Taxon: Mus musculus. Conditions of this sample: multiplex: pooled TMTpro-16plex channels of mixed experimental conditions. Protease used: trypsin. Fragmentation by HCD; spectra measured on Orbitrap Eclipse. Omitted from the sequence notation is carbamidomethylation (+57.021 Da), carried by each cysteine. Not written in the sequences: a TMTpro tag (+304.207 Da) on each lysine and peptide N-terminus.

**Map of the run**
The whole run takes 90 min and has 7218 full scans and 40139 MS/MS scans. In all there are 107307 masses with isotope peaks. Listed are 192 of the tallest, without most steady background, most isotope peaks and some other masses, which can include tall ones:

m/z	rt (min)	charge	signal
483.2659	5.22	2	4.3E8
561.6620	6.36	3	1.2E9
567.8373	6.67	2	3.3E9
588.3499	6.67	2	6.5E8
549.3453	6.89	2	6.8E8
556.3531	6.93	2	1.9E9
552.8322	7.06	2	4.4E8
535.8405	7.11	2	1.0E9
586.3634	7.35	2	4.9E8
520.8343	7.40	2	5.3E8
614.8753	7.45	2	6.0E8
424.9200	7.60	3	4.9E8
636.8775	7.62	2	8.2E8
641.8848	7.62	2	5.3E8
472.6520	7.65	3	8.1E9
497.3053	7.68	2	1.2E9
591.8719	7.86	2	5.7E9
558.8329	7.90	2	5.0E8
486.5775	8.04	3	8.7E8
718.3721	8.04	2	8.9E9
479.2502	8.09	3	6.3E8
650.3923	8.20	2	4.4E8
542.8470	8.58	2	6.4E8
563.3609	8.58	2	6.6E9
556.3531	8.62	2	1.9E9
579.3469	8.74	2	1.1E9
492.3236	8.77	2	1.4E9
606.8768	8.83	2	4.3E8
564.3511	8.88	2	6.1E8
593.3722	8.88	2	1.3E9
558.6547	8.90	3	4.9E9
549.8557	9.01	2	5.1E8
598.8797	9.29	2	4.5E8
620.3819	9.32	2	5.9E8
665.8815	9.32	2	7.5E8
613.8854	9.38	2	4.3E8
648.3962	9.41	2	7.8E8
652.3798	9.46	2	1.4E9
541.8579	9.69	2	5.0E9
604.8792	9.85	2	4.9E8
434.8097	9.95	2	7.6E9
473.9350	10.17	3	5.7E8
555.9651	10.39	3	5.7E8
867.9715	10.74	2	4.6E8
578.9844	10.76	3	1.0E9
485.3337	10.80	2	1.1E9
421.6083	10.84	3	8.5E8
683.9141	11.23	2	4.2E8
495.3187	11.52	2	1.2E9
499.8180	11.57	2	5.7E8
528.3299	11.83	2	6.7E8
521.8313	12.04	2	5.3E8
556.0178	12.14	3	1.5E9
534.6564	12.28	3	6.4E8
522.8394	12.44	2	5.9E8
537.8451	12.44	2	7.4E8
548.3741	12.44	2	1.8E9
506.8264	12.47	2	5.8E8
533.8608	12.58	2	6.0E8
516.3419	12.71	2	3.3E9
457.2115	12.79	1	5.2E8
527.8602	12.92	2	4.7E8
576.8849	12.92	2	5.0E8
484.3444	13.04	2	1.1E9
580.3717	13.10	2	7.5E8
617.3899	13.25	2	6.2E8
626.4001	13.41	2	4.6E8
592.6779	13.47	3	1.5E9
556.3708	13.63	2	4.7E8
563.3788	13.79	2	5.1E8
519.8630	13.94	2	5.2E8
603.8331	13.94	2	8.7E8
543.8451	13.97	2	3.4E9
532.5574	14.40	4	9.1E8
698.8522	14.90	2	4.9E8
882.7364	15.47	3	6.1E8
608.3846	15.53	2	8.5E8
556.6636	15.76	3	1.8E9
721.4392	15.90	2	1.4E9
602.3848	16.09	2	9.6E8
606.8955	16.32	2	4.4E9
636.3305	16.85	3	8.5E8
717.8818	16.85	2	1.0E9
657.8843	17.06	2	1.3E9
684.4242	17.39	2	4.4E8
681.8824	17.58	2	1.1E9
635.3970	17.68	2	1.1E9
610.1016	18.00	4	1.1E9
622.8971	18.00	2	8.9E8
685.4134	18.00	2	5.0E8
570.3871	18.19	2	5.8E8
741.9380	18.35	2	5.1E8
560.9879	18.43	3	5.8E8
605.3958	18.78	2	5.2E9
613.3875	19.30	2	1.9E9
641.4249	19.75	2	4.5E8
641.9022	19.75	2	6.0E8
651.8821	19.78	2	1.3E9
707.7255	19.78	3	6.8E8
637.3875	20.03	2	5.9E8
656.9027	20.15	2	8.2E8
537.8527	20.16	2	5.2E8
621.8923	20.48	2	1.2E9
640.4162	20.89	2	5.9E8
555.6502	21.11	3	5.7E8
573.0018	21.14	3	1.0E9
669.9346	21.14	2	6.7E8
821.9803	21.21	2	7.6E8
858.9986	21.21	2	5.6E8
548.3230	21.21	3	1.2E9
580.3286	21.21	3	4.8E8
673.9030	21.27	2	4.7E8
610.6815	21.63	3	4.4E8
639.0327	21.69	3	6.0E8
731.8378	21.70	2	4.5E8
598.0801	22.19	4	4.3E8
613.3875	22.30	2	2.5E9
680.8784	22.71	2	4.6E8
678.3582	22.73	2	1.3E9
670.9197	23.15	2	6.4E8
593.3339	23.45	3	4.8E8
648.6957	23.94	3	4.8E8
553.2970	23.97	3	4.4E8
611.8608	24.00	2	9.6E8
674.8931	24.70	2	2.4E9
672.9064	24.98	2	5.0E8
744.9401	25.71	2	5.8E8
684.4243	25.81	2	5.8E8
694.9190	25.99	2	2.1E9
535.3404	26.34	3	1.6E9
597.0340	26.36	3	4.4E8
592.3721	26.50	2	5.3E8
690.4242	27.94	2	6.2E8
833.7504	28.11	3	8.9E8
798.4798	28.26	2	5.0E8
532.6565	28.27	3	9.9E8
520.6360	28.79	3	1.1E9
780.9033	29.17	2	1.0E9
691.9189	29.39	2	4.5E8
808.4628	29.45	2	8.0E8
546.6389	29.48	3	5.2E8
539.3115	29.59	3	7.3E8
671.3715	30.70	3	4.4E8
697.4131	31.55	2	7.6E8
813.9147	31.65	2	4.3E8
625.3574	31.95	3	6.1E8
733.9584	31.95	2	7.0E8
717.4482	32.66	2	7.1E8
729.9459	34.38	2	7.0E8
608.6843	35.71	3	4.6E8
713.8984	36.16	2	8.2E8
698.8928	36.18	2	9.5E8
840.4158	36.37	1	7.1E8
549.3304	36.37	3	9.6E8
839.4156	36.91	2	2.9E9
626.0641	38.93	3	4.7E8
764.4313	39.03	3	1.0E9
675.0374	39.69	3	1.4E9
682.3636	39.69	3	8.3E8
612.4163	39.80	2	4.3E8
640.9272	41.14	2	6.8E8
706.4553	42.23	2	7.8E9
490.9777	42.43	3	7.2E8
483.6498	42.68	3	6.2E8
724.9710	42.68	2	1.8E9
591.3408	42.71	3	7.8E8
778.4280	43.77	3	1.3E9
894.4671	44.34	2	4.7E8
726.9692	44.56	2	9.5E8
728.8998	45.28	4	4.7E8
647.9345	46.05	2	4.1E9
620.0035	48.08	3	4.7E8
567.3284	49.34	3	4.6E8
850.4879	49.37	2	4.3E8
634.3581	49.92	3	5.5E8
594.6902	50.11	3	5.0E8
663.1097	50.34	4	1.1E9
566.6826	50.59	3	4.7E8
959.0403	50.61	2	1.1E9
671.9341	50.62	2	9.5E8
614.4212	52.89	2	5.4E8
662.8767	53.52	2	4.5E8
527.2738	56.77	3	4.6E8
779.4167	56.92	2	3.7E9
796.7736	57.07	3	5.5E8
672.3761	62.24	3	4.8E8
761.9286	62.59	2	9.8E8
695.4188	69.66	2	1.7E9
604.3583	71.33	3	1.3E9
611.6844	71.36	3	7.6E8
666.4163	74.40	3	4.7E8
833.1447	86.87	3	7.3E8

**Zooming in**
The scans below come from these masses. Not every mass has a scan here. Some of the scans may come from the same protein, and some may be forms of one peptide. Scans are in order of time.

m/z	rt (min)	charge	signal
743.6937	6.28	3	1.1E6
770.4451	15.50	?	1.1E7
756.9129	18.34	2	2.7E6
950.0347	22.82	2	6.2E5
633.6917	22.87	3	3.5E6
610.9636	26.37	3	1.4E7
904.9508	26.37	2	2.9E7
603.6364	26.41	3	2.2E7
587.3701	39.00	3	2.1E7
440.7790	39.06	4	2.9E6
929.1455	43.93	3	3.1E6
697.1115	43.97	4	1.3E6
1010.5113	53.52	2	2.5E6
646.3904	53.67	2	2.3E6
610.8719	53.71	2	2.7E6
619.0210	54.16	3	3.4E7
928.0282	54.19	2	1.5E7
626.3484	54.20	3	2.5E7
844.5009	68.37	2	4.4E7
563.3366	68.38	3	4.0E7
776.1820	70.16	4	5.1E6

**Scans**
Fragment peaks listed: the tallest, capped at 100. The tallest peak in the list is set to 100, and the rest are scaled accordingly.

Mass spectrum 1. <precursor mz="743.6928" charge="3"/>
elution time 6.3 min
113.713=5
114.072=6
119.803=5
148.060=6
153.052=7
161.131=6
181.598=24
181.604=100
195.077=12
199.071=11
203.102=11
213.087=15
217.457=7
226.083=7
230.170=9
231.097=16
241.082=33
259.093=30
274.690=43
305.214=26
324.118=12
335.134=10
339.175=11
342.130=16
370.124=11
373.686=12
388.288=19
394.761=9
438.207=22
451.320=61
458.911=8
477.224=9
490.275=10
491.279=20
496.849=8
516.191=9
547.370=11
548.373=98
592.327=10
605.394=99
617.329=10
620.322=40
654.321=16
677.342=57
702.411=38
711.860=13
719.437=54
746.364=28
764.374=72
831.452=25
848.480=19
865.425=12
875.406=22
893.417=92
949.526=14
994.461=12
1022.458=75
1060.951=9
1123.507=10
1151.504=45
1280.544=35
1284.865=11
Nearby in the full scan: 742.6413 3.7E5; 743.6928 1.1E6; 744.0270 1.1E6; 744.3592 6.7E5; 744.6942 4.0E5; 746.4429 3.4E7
Match: GEEGSEEEETENGPK (confidence 99%)
Annotated peaks:
m/z 605.394: y3+
m/z 548.373: y2+
m/z 893.417: b6+
m/z 1022.458: b7+
m/z 764.374: b5+
m/z 451.320: y1+
m/z 677.342: b4+
m/z 719.437: y4+
m/z 1151.504: b8+
m/z 274.690: y2++
m/z 620.322: b3+
m/z 702.411: y4-NH3+
m/z 1280.544: b9+
m/z 241.082: internal EE-H2O
m/z 259.093: internal EE
m/z 746.364: b5-H2O+
m/z 305.214: tag ion
m/z 831.452: y5-NH3+
m/z 875.406: b6-H2O+
m/z 491.279: b2+
m/z 848.480: y5+
m/z 231.097: internal ET
m/z 213.087: internal ET-H2O
m/z 949.526: y6+
m/z 865.425: a6+
m/z 994.461: a7+
m/z 203.102: internal ET-CO
m/z 592.327: a3+
m/z 1123.507: a8+

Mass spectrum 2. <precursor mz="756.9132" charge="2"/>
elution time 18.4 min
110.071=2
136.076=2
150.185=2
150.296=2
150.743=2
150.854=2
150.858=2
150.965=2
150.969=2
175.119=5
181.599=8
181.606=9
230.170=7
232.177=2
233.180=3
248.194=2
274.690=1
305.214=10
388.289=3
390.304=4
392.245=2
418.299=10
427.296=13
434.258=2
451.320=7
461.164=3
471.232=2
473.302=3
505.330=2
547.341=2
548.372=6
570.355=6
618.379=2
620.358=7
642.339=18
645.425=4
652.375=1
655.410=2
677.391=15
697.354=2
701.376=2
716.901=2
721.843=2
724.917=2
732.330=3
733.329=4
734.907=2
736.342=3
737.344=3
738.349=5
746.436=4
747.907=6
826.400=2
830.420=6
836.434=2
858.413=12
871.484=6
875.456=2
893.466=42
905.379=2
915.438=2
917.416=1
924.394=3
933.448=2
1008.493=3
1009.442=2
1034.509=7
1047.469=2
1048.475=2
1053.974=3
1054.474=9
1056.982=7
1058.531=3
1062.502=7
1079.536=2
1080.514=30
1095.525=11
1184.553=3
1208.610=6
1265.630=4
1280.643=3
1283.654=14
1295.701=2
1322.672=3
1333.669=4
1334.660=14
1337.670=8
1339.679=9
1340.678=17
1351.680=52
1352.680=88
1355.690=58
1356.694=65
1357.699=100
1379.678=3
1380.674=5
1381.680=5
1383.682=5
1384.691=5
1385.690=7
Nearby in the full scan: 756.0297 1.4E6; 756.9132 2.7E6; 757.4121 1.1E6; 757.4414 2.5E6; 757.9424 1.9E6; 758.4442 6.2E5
Match: ISDSEGFK plus a sodium ion in place of a proton (+21.982 Da), site not determined (confidence 40%)
Annotated peaks:
m/z 893.466: y5+
m/z 858.413: b5+
m/z 1095.525: y7+
m/z 305.214: tag ion
m/z 418.299: b1+
m/z 1034.509: a7+
m/z 1062.502: b7+
m/z 451.320: y1+
m/z 620.358: b3+
m/z 747.907: prec-H2O++
m/z 830.420: a5+
m/z 390.304: a1+
m/z 1008.493: y6+
m/z 655.410: y3+
m/z 915.438: b6+
m/z 875.456: y5-H2O+
m/z 505.330: b2+

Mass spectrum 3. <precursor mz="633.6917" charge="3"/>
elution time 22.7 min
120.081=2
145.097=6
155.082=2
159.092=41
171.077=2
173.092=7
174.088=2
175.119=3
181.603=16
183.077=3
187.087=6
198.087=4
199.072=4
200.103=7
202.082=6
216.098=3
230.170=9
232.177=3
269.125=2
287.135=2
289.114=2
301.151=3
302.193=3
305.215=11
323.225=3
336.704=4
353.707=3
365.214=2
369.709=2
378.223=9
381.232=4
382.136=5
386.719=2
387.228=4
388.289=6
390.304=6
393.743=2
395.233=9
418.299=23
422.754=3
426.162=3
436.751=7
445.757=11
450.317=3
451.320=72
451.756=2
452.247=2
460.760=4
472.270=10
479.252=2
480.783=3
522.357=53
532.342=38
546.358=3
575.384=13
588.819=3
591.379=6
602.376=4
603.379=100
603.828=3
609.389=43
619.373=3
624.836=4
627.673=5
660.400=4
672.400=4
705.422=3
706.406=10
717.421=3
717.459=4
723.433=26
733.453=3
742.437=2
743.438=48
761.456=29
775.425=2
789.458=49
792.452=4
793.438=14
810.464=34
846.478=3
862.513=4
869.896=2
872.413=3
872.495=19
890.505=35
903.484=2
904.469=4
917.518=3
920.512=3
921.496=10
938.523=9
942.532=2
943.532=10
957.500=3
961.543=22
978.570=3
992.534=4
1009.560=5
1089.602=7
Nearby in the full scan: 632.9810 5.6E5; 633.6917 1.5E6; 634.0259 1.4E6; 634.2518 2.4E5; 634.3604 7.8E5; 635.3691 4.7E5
Match: INAWTAQSNSAK (confidence 99%)
Annotated peaks:
m/z 603.379: b3+
m/z 451.320: y1+
m/z 522.357: y2+
m/z 789.458: b4+
m/z 609.389: y3+
m/z 159.092: immonium W
m/z 532.342: b2+
m/z 890.505: b5+
m/z 810.464: y5+
m/z 723.433: y4+
m/z 418.299: b1+
m/z 961.543: b6+
m/z 872.495: b5-H2O+
m/z 793.438: y5-NH3+
m/z 575.384: a3+
m/z 305.215: tag ion
m/z 921.496: y6-NH3+
m/z 943.532: b6-H2O+
m/z 706.406: y4-NH3+
m/z 938.523: y6+
m/z 200.103: internal AQ
m/z 173.092: internal TA
m/z 1089.602: b7+
m/z 390.304: a1+
m/z 202.082: internal SN
m/z 145.097: internal TA-CO
m/z 591.379: y3-H2O+
m/z 1009.560: y7+
m/z 198.087: internal QS-H2O
m/z 792.452: y5-H2O+
m/z 862.513: a5+
m/z 460.760: y6-H2O++
m/z 992.534: y7-NH3+
m/z 920.512: y6-H2O+
m/z 216.098: internal QS
m/z 705.422: y4-H2O+
m/z 353.707: y4-NH3++
m/z 301.151: internal TAQ
m/z 155.082: internal TA-H2O
m/z 289.114: internal SNS
m/z 269.125: internal AQS-H2O
m/z 287.135: internal AQS
m/z 174.088: internal SN-CO

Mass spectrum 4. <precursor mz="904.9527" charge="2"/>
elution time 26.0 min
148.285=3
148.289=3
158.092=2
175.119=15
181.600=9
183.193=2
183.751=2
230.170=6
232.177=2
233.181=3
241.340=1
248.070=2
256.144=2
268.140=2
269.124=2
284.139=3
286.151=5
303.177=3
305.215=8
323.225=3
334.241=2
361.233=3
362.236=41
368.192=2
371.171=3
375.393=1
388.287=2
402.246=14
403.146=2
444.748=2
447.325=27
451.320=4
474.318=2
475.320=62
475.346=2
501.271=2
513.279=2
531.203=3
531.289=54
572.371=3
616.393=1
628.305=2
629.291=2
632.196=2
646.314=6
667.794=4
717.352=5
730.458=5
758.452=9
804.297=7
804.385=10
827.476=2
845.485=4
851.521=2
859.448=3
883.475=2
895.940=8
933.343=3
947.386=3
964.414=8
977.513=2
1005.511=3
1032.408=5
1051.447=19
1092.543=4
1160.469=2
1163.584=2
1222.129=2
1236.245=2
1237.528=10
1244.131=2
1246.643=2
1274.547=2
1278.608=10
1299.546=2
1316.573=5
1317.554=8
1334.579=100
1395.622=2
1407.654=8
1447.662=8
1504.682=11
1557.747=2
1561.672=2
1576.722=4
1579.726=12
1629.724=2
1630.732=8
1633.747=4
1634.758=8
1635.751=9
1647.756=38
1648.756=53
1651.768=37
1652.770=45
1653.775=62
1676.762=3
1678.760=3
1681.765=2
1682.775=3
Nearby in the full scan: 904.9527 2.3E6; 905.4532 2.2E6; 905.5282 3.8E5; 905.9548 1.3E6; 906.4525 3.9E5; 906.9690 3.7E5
Match: GLPWSCSADEVQR (confidence 99%)
Annotated peaks:
m/z 1334.579: y11+
m/z 475.320: b2+
m/z 531.289: y4+
m/z 362.236: b1+
m/z 447.325: a2+
m/z 1051.447: y9+
m/z 175.119: y1+
m/z 402.246: y3+
m/z 1278.608: b9+
m/z 1237.528: y10+
m/z 804.385: y7+
m/z 758.452: b4+
m/z 1447.662: y12+
m/z 1407.654: b10+
m/z 964.414: y8+
m/z 1317.554: y11-NH3+
m/z 305.215: tag ion
m/z 895.940: prec-H2O++
m/z 646.314: y5+
m/z 1316.573: y11-H2O+
m/z 286.151: y2-NH3+
m/z 730.458: a4+
m/z 717.352: y6+
m/z 845.485: b5+
m/z 667.794: y11++
m/z 1092.543: b7+
m/z 303.177: y2+
m/z 284.139: internal PW
m/z 947.386: y8-NH3+
m/z 1005.511: b6+
m/z 371.171: internal PWS
m/z 531.203: internal PWSC
m/z 572.371: b3+
m/z 334.241: a1+
m/z 1163.584: b8+
m/z 513.279: y4-H2O+
m/z 403.146: internal SADE
m/z 256.144: internal PW-CO
m/z 827.476: b5-H2O+
m/z 629.291: y5-NH3+
m/z 158.092: y1-NH3+
m/z 248.070: internal SC
m/z 628.305: y5-H2O+

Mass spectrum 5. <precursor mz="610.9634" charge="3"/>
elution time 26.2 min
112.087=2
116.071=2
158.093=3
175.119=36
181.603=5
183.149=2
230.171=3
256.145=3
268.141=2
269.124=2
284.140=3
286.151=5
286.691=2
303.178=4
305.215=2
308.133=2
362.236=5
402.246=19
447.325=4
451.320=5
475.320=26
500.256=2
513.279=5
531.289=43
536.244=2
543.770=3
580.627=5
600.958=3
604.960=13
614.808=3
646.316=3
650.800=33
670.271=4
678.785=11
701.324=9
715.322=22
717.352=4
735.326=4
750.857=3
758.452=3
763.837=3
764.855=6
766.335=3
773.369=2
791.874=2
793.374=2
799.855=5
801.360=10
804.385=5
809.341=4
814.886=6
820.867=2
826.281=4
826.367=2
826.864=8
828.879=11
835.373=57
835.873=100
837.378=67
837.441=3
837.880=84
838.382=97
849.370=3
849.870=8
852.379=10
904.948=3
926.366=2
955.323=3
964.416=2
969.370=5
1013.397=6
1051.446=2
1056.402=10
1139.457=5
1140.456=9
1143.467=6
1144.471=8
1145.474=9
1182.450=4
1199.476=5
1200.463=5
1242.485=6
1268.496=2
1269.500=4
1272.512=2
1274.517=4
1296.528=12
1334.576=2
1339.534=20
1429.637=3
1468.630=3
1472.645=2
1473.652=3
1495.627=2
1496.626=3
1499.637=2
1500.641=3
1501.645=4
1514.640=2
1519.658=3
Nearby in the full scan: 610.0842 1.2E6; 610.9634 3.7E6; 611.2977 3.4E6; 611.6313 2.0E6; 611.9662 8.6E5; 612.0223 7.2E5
Match: none found

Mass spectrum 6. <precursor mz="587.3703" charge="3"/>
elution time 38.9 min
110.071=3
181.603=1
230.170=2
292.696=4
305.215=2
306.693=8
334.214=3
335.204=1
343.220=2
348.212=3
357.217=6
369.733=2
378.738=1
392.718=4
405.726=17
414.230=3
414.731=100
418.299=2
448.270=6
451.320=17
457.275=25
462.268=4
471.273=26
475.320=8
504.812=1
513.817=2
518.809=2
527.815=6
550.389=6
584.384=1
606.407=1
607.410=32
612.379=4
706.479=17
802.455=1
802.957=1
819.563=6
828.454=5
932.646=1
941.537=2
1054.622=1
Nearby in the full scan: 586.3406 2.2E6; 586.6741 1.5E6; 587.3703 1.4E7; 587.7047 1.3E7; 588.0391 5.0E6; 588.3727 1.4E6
Match: LGHTDILVGVK (confidence 99%)
Annotated peaks:
m/z 414.731: b5++
m/z 607.410: y3+
m/z 471.273: b6++
m/z 405.726: b5-H2O++
m/z 706.479: y4+
m/z 451.320: y1+
m/z 475.320: b2+
m/z 306.693: b3++
m/z 527.815: b7++
m/z 550.389: y2+
m/z 357.217: b4++
m/z 448.270: y10+++
m/z 819.563: y5+
m/z 828.454: b5+
m/z 612.379: b3+
m/z 462.268: b6-H2O++
m/z 110.071: immonium H
m/z 348.212: b4-H2O++
m/z 418.299: b1+
m/z 941.537: b6+
m/z 305.215: tag ion
m/z 518.809: b7-H2O++
m/z 1054.622: b7+
m/z 584.384: a3+
m/z 932.646: y6+

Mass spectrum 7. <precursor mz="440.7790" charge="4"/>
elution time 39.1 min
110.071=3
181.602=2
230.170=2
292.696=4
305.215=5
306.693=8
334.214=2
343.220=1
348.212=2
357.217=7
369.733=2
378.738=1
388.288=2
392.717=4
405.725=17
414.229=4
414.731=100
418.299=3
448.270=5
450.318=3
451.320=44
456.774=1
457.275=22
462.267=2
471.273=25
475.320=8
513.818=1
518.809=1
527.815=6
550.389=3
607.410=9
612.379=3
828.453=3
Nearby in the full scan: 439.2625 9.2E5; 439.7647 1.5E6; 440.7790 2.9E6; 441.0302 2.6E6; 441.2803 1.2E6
Same neutral mass as scan 6, at another charge and at about the same time. Recurring here: scan 6's b5+, b5++, b6++, b7++, y1+, y2+, y3+ and y10+++.
Match: LGHTDILVGVK (confidence 99%)
Annotated peaks:
m/z 414.731: b5++
m/z 451.320: y1+
m/z 471.273: b6++
m/z 405.725: b5-H2O++
m/z 607.410: y3+
m/z 306.693: b3++
m/z 475.320: b2+
m/z 357.217: b4++
m/z 527.815: b7++
m/z 448.270: y10+++
m/z 305.215: tag ion
m/z 612.379: b3+
m/z 110.071: immonium H
m/z 828.453: b5+
m/z 550.389: y2+
m/z 418.299: b1+
m/z 462.267: b6-H2O++
m/z 348.212: b4-H2O++
m/z 518.809: b7-H2O++

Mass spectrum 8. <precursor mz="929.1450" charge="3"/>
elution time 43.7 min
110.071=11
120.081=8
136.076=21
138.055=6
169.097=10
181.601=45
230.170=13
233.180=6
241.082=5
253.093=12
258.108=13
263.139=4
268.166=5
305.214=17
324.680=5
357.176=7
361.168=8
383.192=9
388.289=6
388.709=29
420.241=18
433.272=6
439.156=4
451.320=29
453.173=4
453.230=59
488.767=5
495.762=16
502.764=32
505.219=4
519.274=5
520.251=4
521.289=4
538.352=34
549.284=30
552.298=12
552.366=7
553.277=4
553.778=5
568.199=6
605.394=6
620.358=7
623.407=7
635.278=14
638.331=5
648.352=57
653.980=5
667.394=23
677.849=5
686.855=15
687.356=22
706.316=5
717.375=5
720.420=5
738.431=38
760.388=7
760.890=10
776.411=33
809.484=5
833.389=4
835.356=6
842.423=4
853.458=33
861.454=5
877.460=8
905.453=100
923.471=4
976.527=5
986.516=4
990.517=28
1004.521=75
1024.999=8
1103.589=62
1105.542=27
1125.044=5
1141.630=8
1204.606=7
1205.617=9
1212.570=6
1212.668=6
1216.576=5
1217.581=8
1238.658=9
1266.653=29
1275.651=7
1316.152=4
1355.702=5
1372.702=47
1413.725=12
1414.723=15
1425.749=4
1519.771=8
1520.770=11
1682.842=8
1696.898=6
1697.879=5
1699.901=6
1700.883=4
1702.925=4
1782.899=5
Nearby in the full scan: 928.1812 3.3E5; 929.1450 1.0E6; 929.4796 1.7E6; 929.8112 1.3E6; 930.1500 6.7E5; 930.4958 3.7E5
Match: DEVQEVVYFPAVDHDAESK (confidence 99%)
Annotated peaks:
m/z 905.453: b5+
m/z 1004.521: b6+
m/z 1103.589: b7+
m/z 648.352: b3+
m/z 1372.702: y10+
m/z 738.431: y4+
m/z 538.352: y2+
m/z 776.411: b4+
m/z 853.458: y5+
m/z 549.284: b2+
m/z 1266.653: b8+
m/z 451.320: y1+
m/z 990.517: y6+
m/z 1105.542: y7+
m/z 667.394: y3+
m/z 687.356: y10++ isotope
m/z 136.076: immonium Y
m/z 420.241: b1+
m/z 305.214: tag ion
m/z 495.762: y6++
m/z 686.855: y10++
m/z 1414.723: b9+ isotope
m/z 635.278: internal PAVDHD
m/z 258.108: internal QE
m/z 1413.725: b9+
m/z 253.093: internal DH
m/z 110.071: immonium H
m/z 1520.770: y11+ isotope
m/z 169.097: internal PA
m/z 760.890: y11++ isotope
m/z 1205.617: y8+ isotope
m/z 383.192: internal PAVD
m/z 1238.658: a8+
m/z 120.081: immonium F
m/z 877.460: a5+
m/z 1519.771: y11+
m/z 1682.842: y12+
m/z 620.358: a3+
m/z 760.388: y11++
m/z 1275.651: y9+
m/z 357.176: internal EVQ
m/z 1204.606: y8+
m/z 553.778: y7++ isotope
m/z 976.527: a6+
m/z 638.331: y9++
m/z 677.849: y10-H2O++
m/z 720.420: y4-H2O+
m/z 268.166: internal PAV
m/z 986.516: b6-H2O+
m/z 453.173: internal HDAE
m/z 520.251: internal PAVDH
m/z 521.289: a2+
m/z 923.471: prec-NH3+++
m/z 439.156: internal DHDA
m/z 553.277: y7++
m/z 263.139: internal VY

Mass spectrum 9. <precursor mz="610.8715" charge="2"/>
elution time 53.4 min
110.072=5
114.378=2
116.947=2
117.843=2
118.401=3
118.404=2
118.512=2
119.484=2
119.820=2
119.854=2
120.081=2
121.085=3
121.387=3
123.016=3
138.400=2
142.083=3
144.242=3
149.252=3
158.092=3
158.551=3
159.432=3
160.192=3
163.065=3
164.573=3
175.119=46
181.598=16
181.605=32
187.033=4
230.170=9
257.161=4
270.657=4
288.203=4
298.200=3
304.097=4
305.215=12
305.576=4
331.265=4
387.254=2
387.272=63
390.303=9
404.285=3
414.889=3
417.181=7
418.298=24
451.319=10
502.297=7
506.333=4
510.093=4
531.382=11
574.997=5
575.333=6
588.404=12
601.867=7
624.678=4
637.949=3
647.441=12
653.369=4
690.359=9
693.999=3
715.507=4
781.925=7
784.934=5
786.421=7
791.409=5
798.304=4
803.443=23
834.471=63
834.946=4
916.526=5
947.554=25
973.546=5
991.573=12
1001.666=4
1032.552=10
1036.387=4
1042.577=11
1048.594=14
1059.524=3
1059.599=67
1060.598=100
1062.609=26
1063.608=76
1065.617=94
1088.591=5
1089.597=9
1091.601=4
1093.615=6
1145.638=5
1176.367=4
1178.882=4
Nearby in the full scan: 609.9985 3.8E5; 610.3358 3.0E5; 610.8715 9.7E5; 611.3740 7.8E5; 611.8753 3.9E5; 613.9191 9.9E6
Match: LLGMDLVR (confidence 99%)
Annotated peaks:
m/z 387.272: y3+
m/z 834.471: b5+
m/z 175.119: y1+
m/z 947.554: b6+
m/z 418.298: b1+
m/z 803.443: y7+
m/z 305.215: tag ion
m/z 588.404: b3+
m/z 531.382: b2+
m/z 390.303: a1+
m/z 690.359: y6+
m/z 786.421: y7-NH3+
m/z 417.181: internal LGMD
m/z 601.867: prec-H2O++
m/z 502.297: y4+
m/z 304.097: internal GMD
m/z 257.161: y2-NH3+
m/z 158.092: y1-NH3+

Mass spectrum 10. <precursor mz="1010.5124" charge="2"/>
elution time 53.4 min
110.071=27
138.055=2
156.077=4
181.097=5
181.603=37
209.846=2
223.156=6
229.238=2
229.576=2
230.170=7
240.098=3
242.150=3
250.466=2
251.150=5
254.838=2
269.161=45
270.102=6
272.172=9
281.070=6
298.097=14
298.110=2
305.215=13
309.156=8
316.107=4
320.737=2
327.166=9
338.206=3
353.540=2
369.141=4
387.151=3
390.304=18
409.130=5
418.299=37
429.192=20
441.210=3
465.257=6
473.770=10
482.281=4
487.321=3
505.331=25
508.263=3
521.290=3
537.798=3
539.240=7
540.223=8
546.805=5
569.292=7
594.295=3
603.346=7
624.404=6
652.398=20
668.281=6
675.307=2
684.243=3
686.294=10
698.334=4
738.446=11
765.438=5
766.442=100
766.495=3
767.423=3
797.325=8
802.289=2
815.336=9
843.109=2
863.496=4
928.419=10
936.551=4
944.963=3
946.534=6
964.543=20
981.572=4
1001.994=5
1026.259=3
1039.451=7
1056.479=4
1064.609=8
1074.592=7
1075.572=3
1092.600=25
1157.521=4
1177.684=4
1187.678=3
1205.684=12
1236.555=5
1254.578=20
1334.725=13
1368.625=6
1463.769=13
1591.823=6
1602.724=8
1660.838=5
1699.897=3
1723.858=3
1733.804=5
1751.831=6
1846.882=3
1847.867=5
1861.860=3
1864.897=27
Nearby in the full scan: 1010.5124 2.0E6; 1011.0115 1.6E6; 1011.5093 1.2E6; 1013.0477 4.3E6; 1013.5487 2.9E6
Match: LSFNPTQLEEQCHI (confidence 99%)
Annotated peaks:
m/z 766.442: b4+
m/z 269.161: y2+
m/z 418.299: b1+
m/z 110.071: immonium H
m/z 505.331: b2+
m/z 1092.600: b7+
m/z 652.398: b3+
m/z 964.543: b6+
m/z 1254.578: y10+
m/z 429.192: y3+
m/z 390.304: a1+
m/z 298.097: internal CH
m/z 1334.725: b9+
m/z 305.215: tag ion
m/z 1463.769: b10+
m/z 1205.684: b8+
m/z 738.446: a4+
m/z 928.419: y7+
m/z 686.294: y5+
m/z 327.166: internal PTQ
m/z 815.336: y6+
m/z 1064.609: a7+
m/z 540.223: y4-NH3+
m/z 309.156: internal PTQ-H2O
m/z 797.325: y6-H2O+
m/z 1602.724: y13+
m/z 1074.592: b7-H2O+
m/z 539.240: y4-H2O+
m/z 1039.451: y8-NH3+
m/z 569.292: internal PTQLE
m/z 668.281: y5-H2O+
m/z 1591.823: b11+
m/z 1368.625: y11+
m/z 624.404: a3+
m/z 946.534: b6-H2O+
m/z 270.102: internal CH-CO
m/z 251.150: y2-H2O+
m/z 1001.994: prec-NH3++
m/z 1177.684: a8+
m/z 936.551: a6+
m/z 369.141: internal EEQ-H2O
m/z 863.496: b5+
m/z 1157.521: y9+
m/z 1056.479: y8+
m/z 698.334: internal PTQLEE
m/z 1075.572: b7-NH3+
m/z 242.150: internal QL
m/z 944.963: b13++
m/z 387.151: internal EEQ
m/z 441.210: internal NPTQ
m/z 1187.678: b8-H2O+
m/z 487.321: b2-H2O+

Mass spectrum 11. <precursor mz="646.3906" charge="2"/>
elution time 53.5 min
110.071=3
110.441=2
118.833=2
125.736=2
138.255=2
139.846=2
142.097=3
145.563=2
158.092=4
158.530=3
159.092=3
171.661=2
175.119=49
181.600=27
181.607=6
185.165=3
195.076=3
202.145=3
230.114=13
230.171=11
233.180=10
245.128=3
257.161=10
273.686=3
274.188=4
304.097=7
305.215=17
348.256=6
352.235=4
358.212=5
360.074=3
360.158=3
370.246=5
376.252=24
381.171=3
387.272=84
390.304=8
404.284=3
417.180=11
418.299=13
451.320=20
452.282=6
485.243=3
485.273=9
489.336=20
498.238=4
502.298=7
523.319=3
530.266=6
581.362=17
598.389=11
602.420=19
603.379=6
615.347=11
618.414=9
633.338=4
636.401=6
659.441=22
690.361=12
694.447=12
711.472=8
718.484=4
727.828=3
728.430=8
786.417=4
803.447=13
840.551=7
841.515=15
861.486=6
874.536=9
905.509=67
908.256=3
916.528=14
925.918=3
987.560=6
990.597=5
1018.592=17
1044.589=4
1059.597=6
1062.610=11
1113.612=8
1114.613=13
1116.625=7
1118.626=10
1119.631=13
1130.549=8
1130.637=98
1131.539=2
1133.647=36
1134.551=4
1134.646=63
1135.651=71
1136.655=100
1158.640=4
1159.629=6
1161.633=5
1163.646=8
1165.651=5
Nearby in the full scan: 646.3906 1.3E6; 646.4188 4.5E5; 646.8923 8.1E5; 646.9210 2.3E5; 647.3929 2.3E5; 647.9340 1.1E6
Relative to scan 9, the neutral mass is about 71.04 Da heavier. Recurring here: that scan's y1+, y3+, y4+, y6+ and y7+. Moved by the same mass: scan 9's b1+ to 489.336 (b2+ here), b2+ to 602.420 (b3+ here), b3+ to 659.441 (b4+ here), b5+ to 905.509 (b6+ here), b6+ to 1018.592 (b7+ here).
Match: ALLGMDLVR (confidence 99%)
Annotated peaks:
m/z 387.272: y3+
m/z 905.509: b6+
m/z 175.119: y1+
m/z 376.252: b1+
m/z 659.441: b4+
m/z 489.336: b2+
m/z 602.420: b3+
m/z 305.215: tag ion
m/z 1018.592: b7+
m/z 916.528: y8+
m/z 803.447: y7+
m/z 690.361: y6+
m/z 417.180: internal LGMD
m/z 257.161: y2-NH3+
m/z 485.273: y4-NH3+
m/z 502.298: y4+
m/z 304.097: internal GMD
m/z 348.256: a1+
m/z 370.246: y3-NH3+
m/z 990.597: a7+
m/z 158.092: y1-NH3+
m/z 633.338: y5+
m/z 786.417: y7-NH3+
m/z 274.188: y2+
m/z 360.158: internal MDL

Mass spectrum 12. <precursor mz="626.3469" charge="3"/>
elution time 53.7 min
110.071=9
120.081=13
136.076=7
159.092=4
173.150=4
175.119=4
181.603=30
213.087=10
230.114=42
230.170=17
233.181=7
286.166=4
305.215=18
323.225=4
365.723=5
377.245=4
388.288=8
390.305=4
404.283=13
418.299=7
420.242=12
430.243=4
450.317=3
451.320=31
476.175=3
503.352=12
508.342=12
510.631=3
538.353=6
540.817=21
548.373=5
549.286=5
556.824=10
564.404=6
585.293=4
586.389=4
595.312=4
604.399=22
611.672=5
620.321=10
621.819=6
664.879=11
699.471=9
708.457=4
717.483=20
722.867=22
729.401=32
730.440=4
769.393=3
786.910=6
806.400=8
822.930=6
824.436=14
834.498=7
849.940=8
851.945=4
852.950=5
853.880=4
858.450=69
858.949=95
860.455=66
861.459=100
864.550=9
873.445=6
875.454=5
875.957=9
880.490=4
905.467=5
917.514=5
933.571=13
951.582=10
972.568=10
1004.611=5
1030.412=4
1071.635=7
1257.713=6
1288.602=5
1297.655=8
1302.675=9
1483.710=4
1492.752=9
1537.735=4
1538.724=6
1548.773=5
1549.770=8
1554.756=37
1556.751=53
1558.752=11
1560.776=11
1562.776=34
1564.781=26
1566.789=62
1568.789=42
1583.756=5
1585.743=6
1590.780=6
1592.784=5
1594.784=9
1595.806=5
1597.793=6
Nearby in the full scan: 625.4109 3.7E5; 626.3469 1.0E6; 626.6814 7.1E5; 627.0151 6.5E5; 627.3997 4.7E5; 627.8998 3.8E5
Match: DEAWVLETVGK, carrying a sodium ion in place of a proton (+21.982 Da) at an undetermined site (confidence 40%)
Annotated peaks:
m/z 729.401: y10++
m/z 451.320: y1+
m/z 305.215: tag ion
m/z 508.342: y2+
m/z 420.242: b1+
m/z 664.879: y9++
m/z 972.568: y6+
m/z 620.321: b3+
m/z 806.400: b4+
m/z 1071.635: y7+
m/z 1257.713: y8+
m/z 905.467: b5+
m/z 549.286: b2+
m/z 159.092: immonium W
m/z 708.457: y4+
m/z 430.243: y5++

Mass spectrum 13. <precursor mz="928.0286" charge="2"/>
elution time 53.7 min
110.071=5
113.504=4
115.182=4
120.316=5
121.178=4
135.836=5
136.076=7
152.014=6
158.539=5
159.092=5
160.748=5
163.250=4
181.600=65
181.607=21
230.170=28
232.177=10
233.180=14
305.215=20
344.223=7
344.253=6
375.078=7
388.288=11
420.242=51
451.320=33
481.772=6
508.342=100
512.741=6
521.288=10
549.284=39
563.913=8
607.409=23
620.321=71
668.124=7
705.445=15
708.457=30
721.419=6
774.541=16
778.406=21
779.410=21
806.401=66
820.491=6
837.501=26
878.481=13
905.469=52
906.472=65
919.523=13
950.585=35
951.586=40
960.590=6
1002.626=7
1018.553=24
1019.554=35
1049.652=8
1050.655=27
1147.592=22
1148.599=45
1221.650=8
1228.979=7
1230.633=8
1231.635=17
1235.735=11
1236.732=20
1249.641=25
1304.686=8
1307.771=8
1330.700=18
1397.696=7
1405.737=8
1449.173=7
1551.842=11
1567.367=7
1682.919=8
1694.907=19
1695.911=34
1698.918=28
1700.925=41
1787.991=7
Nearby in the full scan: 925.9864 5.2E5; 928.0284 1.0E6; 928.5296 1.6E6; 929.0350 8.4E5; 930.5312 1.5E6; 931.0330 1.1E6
Match: DEAWVLETVGK (confidence 99%)
Annotated peaks:
m/z 508.342: y2+
m/z 620.321: b3+
m/z 806.401: b4+
m/z 905.469: b5+
m/z 420.242: b1+
m/z 951.586: y6+ isotope
m/z 549.284: b2+
m/z 950.585: y6+
m/z 451.320: y1+
m/z 708.457: y4+
m/z 837.501: y5+
m/z 1018.553: b6+
m/z 607.409: y3+
m/z 1147.592: b7+
m/z 778.406: a4+
m/z 305.215: tag ion
m/z 1235.735: y8+
m/z 521.288: a2+
m/z 1230.633: b8-H2O+
m/z 1049.652: y7+
m/z 159.092: immonium W

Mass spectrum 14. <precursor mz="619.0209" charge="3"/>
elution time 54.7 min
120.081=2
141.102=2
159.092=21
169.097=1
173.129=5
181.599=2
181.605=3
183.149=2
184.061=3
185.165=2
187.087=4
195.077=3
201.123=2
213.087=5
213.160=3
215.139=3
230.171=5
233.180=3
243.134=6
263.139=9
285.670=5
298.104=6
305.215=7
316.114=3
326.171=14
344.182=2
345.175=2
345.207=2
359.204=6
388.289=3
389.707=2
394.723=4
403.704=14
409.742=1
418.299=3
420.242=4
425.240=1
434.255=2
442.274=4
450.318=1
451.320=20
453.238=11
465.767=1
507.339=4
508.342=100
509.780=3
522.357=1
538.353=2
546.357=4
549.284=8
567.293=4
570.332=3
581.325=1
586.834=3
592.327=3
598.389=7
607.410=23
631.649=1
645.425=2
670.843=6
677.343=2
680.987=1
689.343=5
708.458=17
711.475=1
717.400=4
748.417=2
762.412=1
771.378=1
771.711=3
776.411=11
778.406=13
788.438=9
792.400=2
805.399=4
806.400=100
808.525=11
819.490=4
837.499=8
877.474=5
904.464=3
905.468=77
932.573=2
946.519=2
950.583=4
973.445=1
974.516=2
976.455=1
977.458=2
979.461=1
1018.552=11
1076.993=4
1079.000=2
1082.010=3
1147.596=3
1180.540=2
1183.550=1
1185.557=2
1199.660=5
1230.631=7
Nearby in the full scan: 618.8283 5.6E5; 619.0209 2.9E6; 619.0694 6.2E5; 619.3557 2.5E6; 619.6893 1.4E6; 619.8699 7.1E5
The same neutral mass as scan 13, at another charge. Shared peaks include that scan's b6+, b7+, y1+, y2+, y3+, y4+, y5+ and y6+.
Match: DEAWVLETVGK (confidence 99%)
Annotated peaks:
m/z 806.400: b4+
m/z 508.342: y2+
m/z 905.468: b5+
m/z 607.410: y3+
m/z 159.092: immonium W
m/z 451.320: y1+
m/z 708.458: y4+
m/z 326.171: internal LET-H2O
m/z 778.406: a4+
m/z 1018.552: b6+
m/z 549.284: b2+
m/z 837.499: y5+
m/z 1230.631: b8-H2O+
m/z 305.215: tag ion
m/z 243.134: internal LE
m/z 877.474: a5+
m/z 173.129: internal TV-CO
m/z 819.490: y5-H2O+
m/z 420.242: b1+
m/z 950.583: y6+
m/z 1147.596: b7+
m/z 213.160: internal VL
m/z 592.327: a3+
m/z 215.139: internal LE-CO
m/z 932.573: y6-H2O+
m/z 185.165: internal VL-CO
m/z 201.123: internal TV
m/z 344.182: internal LET

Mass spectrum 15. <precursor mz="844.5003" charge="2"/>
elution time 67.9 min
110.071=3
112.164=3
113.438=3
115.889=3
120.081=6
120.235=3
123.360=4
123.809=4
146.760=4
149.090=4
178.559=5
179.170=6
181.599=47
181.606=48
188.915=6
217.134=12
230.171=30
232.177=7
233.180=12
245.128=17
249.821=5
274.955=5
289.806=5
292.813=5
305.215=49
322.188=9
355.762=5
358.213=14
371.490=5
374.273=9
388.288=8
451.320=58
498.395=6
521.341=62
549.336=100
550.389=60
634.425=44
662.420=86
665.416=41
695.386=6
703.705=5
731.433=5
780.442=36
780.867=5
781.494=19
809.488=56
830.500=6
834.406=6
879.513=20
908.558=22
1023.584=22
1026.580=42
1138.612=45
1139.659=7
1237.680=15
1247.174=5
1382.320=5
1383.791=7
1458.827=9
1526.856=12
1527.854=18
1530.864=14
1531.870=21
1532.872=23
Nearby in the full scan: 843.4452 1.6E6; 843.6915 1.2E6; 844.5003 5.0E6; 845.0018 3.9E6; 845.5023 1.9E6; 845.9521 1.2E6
Match: PFIFVDDVK (confidence 99%)
Annotated peaks:
m/z 549.336: b2+
m/z 662.420: b3+
m/z 521.341: a2+
m/z 550.389: y2+
m/z 451.320: y1+
m/z 809.488: b4+
m/z 305.215: tag ion
m/z 1138.612: b7+
m/z 634.425: a3+
m/z 1026.580: y6+
m/z 665.416: y3+
m/z 780.442: y4+
m/z 1023.584: b6+
m/z 908.558: b5+
m/z 879.513: y5+
m/z 781.494: a4+
m/z 1237.680: b8+
m/z 374.273: a1+
m/z 1139.659: y7+
m/z 120.081: immonium F

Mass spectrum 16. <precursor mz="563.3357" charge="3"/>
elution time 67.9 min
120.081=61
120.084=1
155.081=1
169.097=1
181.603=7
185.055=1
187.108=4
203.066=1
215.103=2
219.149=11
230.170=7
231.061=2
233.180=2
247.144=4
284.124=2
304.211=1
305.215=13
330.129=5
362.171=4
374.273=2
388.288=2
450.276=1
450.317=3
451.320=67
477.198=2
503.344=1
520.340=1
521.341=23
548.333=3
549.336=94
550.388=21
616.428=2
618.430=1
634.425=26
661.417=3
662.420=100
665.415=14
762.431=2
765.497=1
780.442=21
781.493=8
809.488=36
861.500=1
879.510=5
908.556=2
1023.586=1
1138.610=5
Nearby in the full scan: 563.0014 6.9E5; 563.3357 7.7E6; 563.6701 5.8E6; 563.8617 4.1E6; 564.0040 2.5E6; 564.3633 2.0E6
Same neutral mass as scan 15, at another charge and at about the same time. The peaks in common include scan 15's b5+, b6+, b7+, y1+, y2+, y3+, y4+ and y5+.
Match: PFIFVDDVK (confidence 99%)
Annotated peaks:
m/z 662.420: b3+
m/z 549.336: b2+
m/z 451.320: y1+
m/z 120.081: immonium F
m/z 809.488: b4+
m/z 634.425: a3+
m/z 521.341: a2+
m/z 780.442: y4+
m/z 550.388: y2+
m/z 665.415: y3+
m/z 305.215: tag ion
m/z 219.149: internal FV-CO
m/z 781.493: a4+
m/z 1138.610: b7+
m/z 879.510: y5+
m/z 330.129: internal VDD
m/z 187.108: internal VD-CO
m/z 247.144: internal FV
m/z 362.171: internal FVD
m/z 762.431: y4-H2O+
m/z 215.103: internal VD
m/z 477.198: internal FVDD
m/z 231.061: internal DD
m/z 908.556: b5+
m/z 374.273: a1+
m/z 203.066: internal DD-CO
m/z 861.500: y5-H2O+
m/z 1023.586: b6+

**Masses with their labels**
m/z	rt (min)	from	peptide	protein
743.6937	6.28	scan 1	GEEGSEEEETENGPK	Ctr9
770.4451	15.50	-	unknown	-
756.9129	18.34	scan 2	ISDSEGFK plus a sodium ion in place of a proton (+21.982 Da), site not determined (only a guess)	Sfpq, if the peptide is right
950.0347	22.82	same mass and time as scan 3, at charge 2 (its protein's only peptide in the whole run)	INAWTAQSNSAK	Mfge8 (rests on one peptide)
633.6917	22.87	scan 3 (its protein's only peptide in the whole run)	INAWTAQSNSAK	Mfge8 (rests on one peptide)
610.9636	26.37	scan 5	unknown	-
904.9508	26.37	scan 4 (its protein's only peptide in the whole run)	GLPWSCSADEVQR	Hnrnph1 (rests on one peptide)
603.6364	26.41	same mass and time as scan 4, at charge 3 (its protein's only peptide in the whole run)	GLPWSCSADEVQR	Hnrnph1 (rests on one peptide)
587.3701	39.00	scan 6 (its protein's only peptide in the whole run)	LGHTDILVGVK	Exosc7 (rests on one peptide)
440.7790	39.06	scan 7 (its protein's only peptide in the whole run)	LGHTDILVGVK	Exosc7 (rests on one peptide)
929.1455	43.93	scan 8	DEVQEVVYFPAVDHDAESK	Scrn1
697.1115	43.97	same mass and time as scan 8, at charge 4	DEVQEVVYFPAVDHDAESK	Scrn1
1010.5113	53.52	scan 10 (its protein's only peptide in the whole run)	LSFNPTQLEEQCHI	LGB of Bos taurus, a contaminant (rests on one peptide)
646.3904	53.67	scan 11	ALLGMDLVR	Scrn1 (or a close relative)
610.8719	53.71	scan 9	LLGMDLVR	Scrn1 (or a close relative)
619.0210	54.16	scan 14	DEAWVLETVGK	Scrn1
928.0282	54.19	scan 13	DEAWVLETVGK	Scrn1
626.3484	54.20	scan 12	DEAWVLETVGK with a sodium ion in place of a proton (+21.982 Da) (unlocalised) (only a guess)	Scrn1, if the peptide is right
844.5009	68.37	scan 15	PFIFVDDVK	Scrn1
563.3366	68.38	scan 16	PFIFVDDVK	Scrn1
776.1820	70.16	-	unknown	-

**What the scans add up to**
- Scans 8, 9, 11, 13, 14, 15 and 16: 5 peptides of Secernin-1 (Scrn1, Q9CZC8). These scans cover residues 33-51, 106-114, 163-173 and 307-315 of its 414 residues. 2 of the peptides could also come from a close relative. Scan 12 may belong here too.